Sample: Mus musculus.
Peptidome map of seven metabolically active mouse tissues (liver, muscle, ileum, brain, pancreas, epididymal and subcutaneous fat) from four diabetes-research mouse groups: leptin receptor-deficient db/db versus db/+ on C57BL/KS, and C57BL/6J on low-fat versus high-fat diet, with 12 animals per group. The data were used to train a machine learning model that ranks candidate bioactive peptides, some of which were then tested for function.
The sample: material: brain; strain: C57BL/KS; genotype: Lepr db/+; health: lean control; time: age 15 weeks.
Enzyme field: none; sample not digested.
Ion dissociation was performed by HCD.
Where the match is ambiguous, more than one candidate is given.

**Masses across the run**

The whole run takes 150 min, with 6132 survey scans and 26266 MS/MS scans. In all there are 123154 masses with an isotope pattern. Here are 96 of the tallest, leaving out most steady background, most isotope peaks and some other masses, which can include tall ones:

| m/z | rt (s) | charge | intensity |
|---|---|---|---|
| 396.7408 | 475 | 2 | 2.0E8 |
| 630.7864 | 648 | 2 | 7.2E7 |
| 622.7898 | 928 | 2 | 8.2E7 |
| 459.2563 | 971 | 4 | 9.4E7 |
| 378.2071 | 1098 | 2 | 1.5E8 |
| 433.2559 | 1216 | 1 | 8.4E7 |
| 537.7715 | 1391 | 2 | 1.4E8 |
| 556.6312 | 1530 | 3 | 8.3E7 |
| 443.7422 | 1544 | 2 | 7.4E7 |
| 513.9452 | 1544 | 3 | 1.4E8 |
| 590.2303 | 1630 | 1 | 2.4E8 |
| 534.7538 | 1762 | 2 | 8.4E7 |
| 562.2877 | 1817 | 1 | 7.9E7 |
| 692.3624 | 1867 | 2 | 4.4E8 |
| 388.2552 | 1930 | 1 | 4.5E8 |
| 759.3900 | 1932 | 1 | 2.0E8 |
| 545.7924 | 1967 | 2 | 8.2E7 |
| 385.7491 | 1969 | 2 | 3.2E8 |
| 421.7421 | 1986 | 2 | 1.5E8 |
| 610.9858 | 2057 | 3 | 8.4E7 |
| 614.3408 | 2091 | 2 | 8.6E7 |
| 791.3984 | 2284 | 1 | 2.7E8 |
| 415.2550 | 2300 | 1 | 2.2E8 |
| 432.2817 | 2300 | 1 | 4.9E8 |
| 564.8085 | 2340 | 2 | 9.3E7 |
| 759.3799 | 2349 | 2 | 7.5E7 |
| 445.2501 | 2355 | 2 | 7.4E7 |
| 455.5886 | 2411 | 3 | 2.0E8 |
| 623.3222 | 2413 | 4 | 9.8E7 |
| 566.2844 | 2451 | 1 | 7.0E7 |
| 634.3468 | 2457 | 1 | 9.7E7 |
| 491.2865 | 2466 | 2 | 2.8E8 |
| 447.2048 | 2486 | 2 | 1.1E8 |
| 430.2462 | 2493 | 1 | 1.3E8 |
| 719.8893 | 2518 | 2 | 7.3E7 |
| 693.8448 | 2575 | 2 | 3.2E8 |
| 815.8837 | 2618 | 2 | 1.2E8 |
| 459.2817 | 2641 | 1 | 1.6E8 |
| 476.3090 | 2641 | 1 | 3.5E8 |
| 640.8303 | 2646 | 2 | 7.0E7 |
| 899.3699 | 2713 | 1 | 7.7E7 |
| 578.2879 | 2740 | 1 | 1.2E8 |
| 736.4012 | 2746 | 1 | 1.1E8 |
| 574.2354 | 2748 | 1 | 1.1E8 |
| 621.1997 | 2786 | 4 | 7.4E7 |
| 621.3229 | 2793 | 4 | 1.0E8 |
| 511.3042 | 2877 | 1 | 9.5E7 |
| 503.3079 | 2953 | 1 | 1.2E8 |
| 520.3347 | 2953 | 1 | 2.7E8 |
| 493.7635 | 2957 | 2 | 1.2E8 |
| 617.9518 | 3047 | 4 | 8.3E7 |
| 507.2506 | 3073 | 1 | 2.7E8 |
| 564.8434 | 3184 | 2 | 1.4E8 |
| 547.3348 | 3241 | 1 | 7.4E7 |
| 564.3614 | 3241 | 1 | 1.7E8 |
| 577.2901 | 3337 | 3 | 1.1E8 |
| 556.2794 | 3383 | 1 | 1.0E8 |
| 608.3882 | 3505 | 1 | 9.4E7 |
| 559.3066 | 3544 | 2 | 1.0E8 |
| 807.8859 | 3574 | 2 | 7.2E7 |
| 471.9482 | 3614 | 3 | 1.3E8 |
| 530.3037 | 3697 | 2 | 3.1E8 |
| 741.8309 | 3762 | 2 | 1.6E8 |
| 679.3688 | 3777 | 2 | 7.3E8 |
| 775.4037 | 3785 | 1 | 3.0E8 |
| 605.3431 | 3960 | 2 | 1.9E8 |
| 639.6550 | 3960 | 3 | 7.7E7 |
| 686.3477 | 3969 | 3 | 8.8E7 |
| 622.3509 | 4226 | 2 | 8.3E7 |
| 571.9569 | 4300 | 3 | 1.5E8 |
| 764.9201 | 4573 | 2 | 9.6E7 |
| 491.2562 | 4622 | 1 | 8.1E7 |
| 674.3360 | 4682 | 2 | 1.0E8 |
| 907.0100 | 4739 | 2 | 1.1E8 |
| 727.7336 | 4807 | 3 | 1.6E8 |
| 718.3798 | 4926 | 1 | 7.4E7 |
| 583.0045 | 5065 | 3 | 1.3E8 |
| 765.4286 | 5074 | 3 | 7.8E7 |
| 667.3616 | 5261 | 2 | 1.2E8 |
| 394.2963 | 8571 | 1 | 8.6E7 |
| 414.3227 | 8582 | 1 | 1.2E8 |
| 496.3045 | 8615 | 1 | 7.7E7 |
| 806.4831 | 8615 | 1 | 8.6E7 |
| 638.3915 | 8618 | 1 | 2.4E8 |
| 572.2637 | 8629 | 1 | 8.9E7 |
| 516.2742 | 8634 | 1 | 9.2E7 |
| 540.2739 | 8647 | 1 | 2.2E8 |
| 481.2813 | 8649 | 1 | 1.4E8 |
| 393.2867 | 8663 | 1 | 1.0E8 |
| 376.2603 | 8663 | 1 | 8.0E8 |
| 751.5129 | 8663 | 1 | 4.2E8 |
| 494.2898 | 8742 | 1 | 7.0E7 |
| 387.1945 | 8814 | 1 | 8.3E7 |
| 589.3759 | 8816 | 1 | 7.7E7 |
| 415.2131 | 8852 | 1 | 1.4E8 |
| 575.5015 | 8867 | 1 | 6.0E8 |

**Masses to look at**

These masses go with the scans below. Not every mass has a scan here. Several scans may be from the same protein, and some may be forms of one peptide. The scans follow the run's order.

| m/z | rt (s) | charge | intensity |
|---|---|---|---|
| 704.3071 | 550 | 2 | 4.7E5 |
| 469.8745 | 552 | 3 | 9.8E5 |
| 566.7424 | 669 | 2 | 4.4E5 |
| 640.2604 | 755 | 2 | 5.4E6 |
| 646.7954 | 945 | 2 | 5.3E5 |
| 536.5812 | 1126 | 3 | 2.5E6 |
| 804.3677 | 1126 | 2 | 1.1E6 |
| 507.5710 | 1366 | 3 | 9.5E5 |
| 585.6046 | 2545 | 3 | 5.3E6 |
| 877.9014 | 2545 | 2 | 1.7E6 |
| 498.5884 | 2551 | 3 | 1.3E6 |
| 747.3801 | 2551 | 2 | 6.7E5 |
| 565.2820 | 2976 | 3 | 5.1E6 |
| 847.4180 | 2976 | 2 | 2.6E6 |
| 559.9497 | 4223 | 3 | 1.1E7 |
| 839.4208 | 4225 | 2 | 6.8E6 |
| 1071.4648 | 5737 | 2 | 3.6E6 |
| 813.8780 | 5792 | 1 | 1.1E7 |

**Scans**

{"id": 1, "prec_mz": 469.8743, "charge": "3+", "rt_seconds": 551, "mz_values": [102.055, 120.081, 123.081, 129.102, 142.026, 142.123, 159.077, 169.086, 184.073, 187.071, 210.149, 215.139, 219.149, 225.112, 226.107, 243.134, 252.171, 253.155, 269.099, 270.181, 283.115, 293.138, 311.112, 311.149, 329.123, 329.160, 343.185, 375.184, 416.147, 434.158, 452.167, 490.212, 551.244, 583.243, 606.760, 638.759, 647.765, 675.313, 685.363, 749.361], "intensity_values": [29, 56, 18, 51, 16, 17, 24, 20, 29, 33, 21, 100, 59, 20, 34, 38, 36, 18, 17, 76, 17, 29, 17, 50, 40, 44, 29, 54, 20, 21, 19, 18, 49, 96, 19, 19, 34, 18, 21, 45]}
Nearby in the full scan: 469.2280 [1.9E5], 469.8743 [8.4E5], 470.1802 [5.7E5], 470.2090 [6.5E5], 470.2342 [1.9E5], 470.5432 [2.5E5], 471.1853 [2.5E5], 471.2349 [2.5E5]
Top hit: LEGEDDPDRSM(ox)K
Confidence in the match: 90%
Protein: Chromogranin-A (Chga, P26339)
Fragment ions: 102.055: Imm-E; 129.102: y(1)-H2O; 215.139: a(2); 243.134: b(2); 343.185: y(6)-CH4SO^2; 375.184: y(6)^2; 490.212: y(8)^2; 551.244: y(10)-CH4SO^2; 583.243: y(10)^2; 638.759: y(11)-H2O^2; 647.765: y(11)^2; 685.363: y(6)-CH4SO; 749.361: y(6)

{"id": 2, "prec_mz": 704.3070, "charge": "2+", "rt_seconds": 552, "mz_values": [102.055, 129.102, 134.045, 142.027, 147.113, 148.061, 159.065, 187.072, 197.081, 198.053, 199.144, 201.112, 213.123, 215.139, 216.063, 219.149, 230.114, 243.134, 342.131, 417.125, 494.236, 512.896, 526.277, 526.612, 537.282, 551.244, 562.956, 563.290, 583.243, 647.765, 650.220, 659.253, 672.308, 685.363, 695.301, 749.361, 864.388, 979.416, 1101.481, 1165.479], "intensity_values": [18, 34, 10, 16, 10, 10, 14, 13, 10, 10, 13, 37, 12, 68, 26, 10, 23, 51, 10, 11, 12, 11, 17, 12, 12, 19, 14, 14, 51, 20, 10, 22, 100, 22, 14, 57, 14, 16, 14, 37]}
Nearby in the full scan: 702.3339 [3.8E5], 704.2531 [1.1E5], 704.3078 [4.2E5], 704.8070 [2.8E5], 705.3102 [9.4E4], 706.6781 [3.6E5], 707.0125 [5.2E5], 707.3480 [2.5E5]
The same neutral mass as scan 1, at another charge and at about the same time. Shared peaks include scan 1's b(2), y(6), y(10)^2 and y(11)^2.
Top hit: LEGEDDPDRSM(ox)K
Confidence in the match: 99%
Protein: Chromogranin-A (Chga, P26339)
Fragment ions: 102.055: Imm-E; 129.102: y(1)-H2O; 147.113: y(1); 187.072: internal-EG; 215.139: a(2); 243.134: b(2); 417.125: internal-GEDD; 537.282: y(4); 551.244: y(10)-CH4SO^2; 583.243: y(10)^2; 647.765: y(11)^2; 659.253: b(6); 672.308: p-CH4SO^2; 685.363: y(6)-CH4SO; 695.301: p-H2O^2; 749.361: y(6); 864.388: y(7); 979.416: y(8); 1101.481: y(10)-CH4SO; 1165.479: y(10)

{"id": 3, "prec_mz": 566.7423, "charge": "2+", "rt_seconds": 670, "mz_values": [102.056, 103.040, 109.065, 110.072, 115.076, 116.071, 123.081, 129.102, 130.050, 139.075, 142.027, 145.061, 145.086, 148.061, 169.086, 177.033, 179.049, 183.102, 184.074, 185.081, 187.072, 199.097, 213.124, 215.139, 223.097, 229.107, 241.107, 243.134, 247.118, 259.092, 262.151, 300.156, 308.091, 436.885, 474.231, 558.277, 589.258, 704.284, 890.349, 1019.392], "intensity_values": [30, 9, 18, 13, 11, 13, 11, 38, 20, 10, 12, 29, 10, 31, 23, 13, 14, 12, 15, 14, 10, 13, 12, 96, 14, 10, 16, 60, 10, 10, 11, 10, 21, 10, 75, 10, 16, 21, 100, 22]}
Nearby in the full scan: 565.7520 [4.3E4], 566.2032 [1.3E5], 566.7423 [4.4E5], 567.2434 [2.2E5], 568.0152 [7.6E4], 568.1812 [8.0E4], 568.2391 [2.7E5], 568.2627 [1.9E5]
Against scan 2, this peptide measures about 275.13 Da lighter. The peaks in common include scan 2's b(2). Moved by the same mass: scan 2's y(4) to 262.151 (y(2) here), y(6) to 474.231 (y(4) here), y(7) to 589.258 (y(5) here), y(8) to 704.284 (y(6) here), y(10) to 890.349 (y(8) here).
Top hit: LEGEDDPDRS
Confidence in the match: 99%
Protein: Chromogranin-A (Chga, P26339)
Fragment ions: 102.056: Imm-E; 187.072: internal-EG; 215.139: a(2); 243.134: b(2); 262.151: y(2); 300.156: b(3); 474.231: y(4); 589.258: y(5); 704.284: y(6); 890.349: y(8); 1019.392: y(9)

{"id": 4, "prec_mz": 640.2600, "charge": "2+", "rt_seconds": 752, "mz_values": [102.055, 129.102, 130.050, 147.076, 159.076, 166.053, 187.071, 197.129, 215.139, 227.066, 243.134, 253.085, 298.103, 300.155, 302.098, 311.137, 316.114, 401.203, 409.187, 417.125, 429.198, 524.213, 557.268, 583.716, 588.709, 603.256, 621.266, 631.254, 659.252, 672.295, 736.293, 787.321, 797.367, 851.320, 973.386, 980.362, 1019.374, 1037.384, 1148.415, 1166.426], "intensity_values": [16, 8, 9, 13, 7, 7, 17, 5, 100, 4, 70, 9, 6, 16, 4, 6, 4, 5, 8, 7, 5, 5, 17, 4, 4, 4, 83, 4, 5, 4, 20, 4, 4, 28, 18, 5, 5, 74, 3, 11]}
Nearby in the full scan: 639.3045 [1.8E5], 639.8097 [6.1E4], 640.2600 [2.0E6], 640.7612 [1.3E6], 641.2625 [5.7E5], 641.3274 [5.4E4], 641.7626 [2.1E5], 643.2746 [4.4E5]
Relative to scan 2, the neutral mass is about 128.09 Da lighter. Recurring here: scan 2's b(2) and b(6). Moved by the same mass: scan 2's y(4) to 409.187 (y(3) here), y(6) to 621.266 (y(5) here), y(7) to 736.293 (y(6) here), y(8) to 851.320 (y(7) here), y(10) to 1037.384 (y(9) here).
Top hit: LEGEDDPDRSM(ox)
Confidence in the match: 99%
Protein: Chromogranin-A (Chga, P26339)
Fragment ions: 102.055: Imm-E; 159.076: internal-EG-CO; 166.053: y(1); 187.071: internal-EG; 215.139: a(2); 243.134: b(2); 253.085: y(2); 298.103: internal-EGE-H2O; 300.155: b(3); 302.098: internal-GED; 311.137: y(5)^2; 316.114: internal-EGE; 401.203: a(4); 409.187: y(3); 417.125: internal-GEDD; 429.198: b(4); 524.213: y(4); 557.268: y(5)-CH4SO; 583.716: y(10)^2; 603.256: y(5)-H2O; 621.266: y(5); 631.254: p-H2O^2; 659.252: b(6); 672.295: y(6)-CH4SO; 736.293: y(6); 787.321: y(7)-CH4SO; 851.320: y(7); 973.386: y(9)-CH4SO; 980.362: y(8); 1019.374: y(9)-H2O; 1037.384: y(9); 1148.415: y(10)-H2O; 1166.426: y(10)

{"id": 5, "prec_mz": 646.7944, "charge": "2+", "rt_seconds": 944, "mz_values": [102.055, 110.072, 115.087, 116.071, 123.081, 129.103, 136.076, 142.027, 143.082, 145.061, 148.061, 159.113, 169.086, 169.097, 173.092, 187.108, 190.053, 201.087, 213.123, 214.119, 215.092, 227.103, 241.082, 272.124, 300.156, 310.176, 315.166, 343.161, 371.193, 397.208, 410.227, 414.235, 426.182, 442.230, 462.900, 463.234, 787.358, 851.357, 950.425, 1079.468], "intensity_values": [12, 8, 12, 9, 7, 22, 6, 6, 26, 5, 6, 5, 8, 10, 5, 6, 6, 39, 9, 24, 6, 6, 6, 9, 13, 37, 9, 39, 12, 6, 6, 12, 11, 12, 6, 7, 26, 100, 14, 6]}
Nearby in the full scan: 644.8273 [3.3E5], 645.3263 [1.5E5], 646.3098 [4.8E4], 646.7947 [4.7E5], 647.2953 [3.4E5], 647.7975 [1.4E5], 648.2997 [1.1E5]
Top hit: AAAEVPSRDTM(ox)E
Confidence in the match: 90%
Protein: Chromogranin-A (Chga, P26339)
Fragment ions: 102.055: Imm-E; 115.087: a(2); 143.082: b(2); 148.061: y(1); 173.092: internal-AE-CO; 201.087: internal-AE; 214.119: b(3); 272.124: internal-AAE; 300.156: internal-AEV; 315.166: a(4); 343.161: b(4); 371.193: internal-AAEV; 397.208: internal-AEVP; 414.235: a(5); 426.182: y(7)^2; 442.230: b(5); 787.358: y(7)-CH4SO; 851.357: y(7); 950.425: y(8); 1079.468: y(9)

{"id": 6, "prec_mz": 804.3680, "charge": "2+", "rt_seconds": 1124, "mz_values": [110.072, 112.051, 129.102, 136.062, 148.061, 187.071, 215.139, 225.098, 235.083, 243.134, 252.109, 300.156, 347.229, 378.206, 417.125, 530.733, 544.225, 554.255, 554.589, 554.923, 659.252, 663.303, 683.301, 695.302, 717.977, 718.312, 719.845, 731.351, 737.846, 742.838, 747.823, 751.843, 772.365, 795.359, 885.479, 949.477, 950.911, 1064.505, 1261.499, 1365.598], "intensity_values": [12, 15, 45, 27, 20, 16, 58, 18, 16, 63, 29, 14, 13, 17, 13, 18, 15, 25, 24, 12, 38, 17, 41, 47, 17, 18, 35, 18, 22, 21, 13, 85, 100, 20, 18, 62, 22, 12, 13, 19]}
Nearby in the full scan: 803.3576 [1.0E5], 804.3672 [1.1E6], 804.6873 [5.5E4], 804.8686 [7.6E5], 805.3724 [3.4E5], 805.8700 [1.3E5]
Compared with scan 1, the neutral mass is about 200.12 Da heavier. The peaks in common include that scan's b(2). Moved by the same mass, divided by the ion's charge: scan 1's y(6) to 949.477 (y(8) here), y(10)^2 to 683.301 (y(12)^2 here), y(11)^2 to 747.823 (y(13)^2 here).
Top hit: LEGEDDPDRSM(ox)KLS
Confidence in the match: 99%
Protein: Chromogranin-A (Chga, P26339)
Fragment ions: 187.071: internal-EG; 215.139: a(2); 243.134: b(2); 300.156: b(3); 347.229: y(3); 417.125: internal-GEDD; 544.225: b(5); 659.252: b(6); 683.301: y(12)^2; 695.302: b(12)^2; 731.351: internal-PDRSM(ox)K; 742.838: b(13)-H2O^2; 747.823: y(13)^2; 751.843: b(13)^2; 772.365: p-CH4SO^2; 795.359: p-H2O^2; 885.479: y(8)-CH4SO; 949.477: y(8); 1064.505: y(9); 1261.499: b(11); 1365.598: y(12)

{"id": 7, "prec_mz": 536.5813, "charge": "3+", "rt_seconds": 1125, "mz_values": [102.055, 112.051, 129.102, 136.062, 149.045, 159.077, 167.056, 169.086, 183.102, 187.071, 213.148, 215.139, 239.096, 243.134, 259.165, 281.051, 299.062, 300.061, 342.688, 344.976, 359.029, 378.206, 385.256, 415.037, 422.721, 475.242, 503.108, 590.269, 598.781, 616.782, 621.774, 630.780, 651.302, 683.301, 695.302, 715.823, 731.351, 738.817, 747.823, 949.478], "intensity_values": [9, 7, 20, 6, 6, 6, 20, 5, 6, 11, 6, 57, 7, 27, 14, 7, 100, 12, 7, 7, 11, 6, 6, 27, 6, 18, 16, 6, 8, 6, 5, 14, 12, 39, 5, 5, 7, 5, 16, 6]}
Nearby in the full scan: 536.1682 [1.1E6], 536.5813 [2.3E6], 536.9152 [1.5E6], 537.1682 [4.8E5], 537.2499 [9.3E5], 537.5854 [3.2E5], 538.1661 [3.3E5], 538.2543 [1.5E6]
The same neutral mass as scan 6, in a different charge state and at about the same time. Shared peaks include scan 6's b(2), b(12)^2, y(8), y(12)^2 and y(13)^2.
Top hit: LEGEDDPDRSM(ox)KLS
Confidence in the match: 90%
Protein: Chromogranin-A (Chga, P26339)
Fragment ions: 102.055: Imm-E; 215.139: a(2); 243.134: b(2); 475.242: y(8)^2; 590.269: y(10)^2; 651.302: y(12)-CH4SO^2; 683.301: y(12)^2; 695.302: b(12)^2; 715.823: y(13)-CH4SO^2; 731.351: internal-PDRSM(ox)K; 738.817: y(13)-H2O^2; 747.823: y(13)^2; 949.478: y(8)

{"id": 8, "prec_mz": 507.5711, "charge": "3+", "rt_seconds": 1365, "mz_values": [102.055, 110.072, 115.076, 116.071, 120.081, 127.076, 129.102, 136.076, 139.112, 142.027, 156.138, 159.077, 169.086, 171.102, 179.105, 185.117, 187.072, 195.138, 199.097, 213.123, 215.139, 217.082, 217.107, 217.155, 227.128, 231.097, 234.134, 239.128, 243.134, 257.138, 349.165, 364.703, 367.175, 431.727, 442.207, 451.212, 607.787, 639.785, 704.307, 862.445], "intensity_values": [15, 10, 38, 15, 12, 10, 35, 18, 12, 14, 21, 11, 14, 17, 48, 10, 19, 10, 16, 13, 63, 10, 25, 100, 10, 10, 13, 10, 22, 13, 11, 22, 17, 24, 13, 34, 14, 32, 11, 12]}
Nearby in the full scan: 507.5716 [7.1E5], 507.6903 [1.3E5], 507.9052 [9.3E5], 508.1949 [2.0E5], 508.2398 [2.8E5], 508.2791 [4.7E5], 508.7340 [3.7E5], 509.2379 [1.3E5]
Relative to scan 6, the neutral mass is about 87.03 Da lighter. The peaks in common include that scan's b(2). Moved by the same mass, divided by the ion's charge: scan 6's y(8) to 862.445 (y(7) here), y(12)^2 to 639.785 (y(11)^2 here), y(13)^2 to 704.307 (y(12)^2 here).
Top hit: LEGEDDPDRSM(ox)KL
Confidence in the match: 90%
Protein: Chromogranin-A (Chga, P26339)
Fragment ions: 102.055: Imm-E; 215.139: a(2); 243.134: b(2); 431.727: y(7)^2; 607.787: y(11)-CH4SO^2; 639.785: y(11)^2; 704.307: y(12)^2; 862.445: y(7)

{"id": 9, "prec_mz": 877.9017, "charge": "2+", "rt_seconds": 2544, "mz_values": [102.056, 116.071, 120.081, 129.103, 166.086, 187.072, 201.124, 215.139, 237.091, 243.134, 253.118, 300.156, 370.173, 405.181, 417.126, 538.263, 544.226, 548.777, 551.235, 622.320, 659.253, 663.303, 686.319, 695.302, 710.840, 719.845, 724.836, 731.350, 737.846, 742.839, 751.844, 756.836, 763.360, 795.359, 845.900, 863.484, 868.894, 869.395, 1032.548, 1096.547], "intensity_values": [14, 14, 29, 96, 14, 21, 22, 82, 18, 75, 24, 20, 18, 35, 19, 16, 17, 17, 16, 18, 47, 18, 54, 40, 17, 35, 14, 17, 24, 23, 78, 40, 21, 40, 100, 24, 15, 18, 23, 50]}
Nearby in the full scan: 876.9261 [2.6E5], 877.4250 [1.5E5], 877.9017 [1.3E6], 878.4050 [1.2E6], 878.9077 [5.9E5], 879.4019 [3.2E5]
Compared with scan 7, this peptide measures about 147.07 Da heavier. Recurring here: scan 7's b(2) and b(12)^2. Moved by the same mass, divided by the ion's charge: that scan's y(8) to 1096.547 (y(9) here), y(8)^2 to 548.777 (y(9)^2 here), y(12)^2 to 756.836 (y(13)^2 here).
Top hit: LEGEDDPDRSM(ox)KLSF
Confidence in the match: 99%
Protein: Chromogranin-A (Chga, P26339)
Fragment ions: 102.056: Imm-E; 120.081: Imm-F; 166.086: y(1); 187.072: internal-EG; 201.124: internal-LS; 215.139: a(2); 243.134: b(2); 253.118: y(2); 300.156: b(3); 417.126: internal-GEDD; 544.226: b(5); 548.777: y(9)^2; 659.253: b(6); 695.302: b(12)^2; 724.836: y(13)-CH4SO^2; 731.350: internal-PDRSM(ox)K; 742.839: b(13)-H2O^2; 751.844: b(13)^2; 756.836: y(13)^2; 795.359: b(14)^2; 845.900: p-CH4SO^2; 868.894: p-H2O^2; 869.395: p-NH3^2; 1032.548: y(9)-CH4SO; 1096.547: y(9)

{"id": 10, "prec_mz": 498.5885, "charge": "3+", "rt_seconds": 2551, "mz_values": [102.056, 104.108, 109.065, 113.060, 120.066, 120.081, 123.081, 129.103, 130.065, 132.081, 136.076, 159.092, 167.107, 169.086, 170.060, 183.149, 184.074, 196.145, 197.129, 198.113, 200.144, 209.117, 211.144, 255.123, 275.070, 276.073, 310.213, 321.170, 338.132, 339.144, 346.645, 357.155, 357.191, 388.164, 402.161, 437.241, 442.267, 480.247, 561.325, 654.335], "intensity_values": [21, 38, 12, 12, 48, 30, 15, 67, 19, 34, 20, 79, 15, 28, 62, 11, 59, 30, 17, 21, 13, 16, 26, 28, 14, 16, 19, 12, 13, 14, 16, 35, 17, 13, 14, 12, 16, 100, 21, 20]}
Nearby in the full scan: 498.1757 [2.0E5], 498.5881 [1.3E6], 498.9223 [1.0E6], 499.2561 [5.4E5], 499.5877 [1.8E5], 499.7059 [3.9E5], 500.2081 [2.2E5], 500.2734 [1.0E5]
Top hit: WSRM(ox)DQLAKELT
Confidence in the match: 90%
Protein: Chromogranin-A (Chga, P26339)
Fragment ions: 102.056: y(1)-H2O; 120.066: y(1); 159.092: Imm-W; 338.132: b(5)-NH3^2; 346.645: b(5)^2; 402.161: b(6)-NH3^2; 442.267: internal-LAKE; 561.325: y(5); 654.335: y(11)^2

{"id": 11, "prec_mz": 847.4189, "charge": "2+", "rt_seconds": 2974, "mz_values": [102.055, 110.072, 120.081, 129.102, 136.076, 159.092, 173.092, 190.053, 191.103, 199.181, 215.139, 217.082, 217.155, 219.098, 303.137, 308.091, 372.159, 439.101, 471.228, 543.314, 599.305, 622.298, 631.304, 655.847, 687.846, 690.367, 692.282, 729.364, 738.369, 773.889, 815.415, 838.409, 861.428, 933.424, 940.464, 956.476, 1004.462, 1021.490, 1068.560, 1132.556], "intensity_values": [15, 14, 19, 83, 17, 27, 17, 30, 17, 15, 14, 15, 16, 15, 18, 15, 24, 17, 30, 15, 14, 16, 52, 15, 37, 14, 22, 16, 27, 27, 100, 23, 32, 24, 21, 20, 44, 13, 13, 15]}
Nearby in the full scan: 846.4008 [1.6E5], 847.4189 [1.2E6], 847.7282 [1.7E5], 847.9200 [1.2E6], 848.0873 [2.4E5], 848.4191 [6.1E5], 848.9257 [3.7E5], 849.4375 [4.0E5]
Top hit: WSRM(ox)DQLAKELTAE
Confidence in the match: 98%
Protein: Chromogranin-A (Chga, P26339)
Fragment ions: 102.055: Imm-E; 159.092: Imm-W; 219.098: y(2); 622.298: b(10)-H2O^2; 631.304: b(10)^2; 687.846: b(11)^2; 690.367: y(6); 692.282: b(5); 729.364: b(12)-H2O^2; 738.369: b(12)^2; 773.889: b(13)^2; 815.415: p-CH4SO^2; 838.409: p-H2O^2; 933.424: b(7); 940.464: b(8)-CH4SO; 1004.462: b(8); 1068.560: b(9)-CH4SO; 1132.556: b(9)

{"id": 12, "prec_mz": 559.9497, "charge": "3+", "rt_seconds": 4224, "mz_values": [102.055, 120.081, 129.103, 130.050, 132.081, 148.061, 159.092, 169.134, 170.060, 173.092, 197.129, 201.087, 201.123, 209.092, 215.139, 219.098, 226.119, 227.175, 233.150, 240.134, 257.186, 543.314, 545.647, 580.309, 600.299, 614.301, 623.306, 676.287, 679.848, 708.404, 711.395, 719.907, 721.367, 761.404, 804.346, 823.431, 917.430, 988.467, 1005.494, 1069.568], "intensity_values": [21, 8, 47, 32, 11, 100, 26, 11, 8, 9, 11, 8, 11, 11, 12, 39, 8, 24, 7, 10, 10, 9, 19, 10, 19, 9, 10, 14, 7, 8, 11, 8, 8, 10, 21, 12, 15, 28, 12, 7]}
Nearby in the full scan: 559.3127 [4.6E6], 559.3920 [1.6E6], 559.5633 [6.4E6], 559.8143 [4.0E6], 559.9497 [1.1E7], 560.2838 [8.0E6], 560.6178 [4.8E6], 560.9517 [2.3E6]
Compared with scan 11, the neutral mass is about 16.00 Da lighter. Recurring here: that scan's y(2). Shifted by that mass, divided by the ion's charge: that scan's b(5) to 676.287, b(7) to 917.430, b(8) to 988.467, b(10)^2 to 623.306, b(11)^2 to 679.848.
Top hit: WSRMDQLAKELTAE
Confidence in the match: 99%
Protein: Chromogranin-A (Chga, P26339)
Fragment ions: 102.055: Imm-E; 130.050: y(1)-H2O; 148.061: y(1); 159.092: Imm-W; 173.092: internal-TA; 197.129: internal-LT-H2O; 201.087: y(2)-H2O; 215.139: internal-LT; 219.098: y(2); 614.301: b(10)-H2O^2; 623.306: b(10)^2; 676.287: b(5); 679.848: b(11)^2; 721.367: b(12)-H2O^2; 761.404: y(7); 804.346: b(6); 917.430: b(7); 988.467: b(8)

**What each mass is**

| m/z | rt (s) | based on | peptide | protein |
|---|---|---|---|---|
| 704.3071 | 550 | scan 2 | LEGEDDPDRSM(ox)K | Chga |
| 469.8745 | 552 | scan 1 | LEGEDDPDRSM(ox)K | Chga |
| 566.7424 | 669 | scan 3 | LEGEDDPDRS | Chga |
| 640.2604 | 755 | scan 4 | LEGEDDPDRSM(ox) | Chga |
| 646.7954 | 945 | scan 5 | AAAEVPSRDTM(ox)E | Chga |
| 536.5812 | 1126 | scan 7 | LEGEDDPDRSM(ox)KLS | Chga |
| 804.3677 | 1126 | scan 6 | LEGEDDPDRSM(ox)KLS | Chga |
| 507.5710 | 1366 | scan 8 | LEGEDDPDRSM(ox)KL | Chga |
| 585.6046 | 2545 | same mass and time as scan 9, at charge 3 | LEGEDDPDRSM(ox)KLSF | Chga |
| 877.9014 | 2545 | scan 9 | LEGEDDPDRSM(ox)KLSF | Chga |
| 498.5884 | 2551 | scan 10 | WSRM(ox)DQLAKELT | Chga |
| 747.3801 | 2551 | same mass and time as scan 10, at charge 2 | WSRM(ox)DQLAKELT | Chga |
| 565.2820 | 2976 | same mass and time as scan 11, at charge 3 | WSRM(ox)DQLAKELTAE | Chga |
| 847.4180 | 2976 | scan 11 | WSRM(ox)DQLAKELTAE | Chga |
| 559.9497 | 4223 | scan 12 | WSRMDQLAKELTAE | Chga |
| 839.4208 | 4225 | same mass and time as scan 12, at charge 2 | WSRMDQLAKELTAE | Chga |
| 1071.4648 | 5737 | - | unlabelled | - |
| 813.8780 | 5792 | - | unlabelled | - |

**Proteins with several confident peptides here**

- Scans 1, 2, 3, 4, 5, 6, 7, 8, 9, 10, 11 and 12: 9 peptides of Chromogranin-A (Chga, P26339). These scans cover residues 140-151, 358-371 and 374-388 of its 463 residues.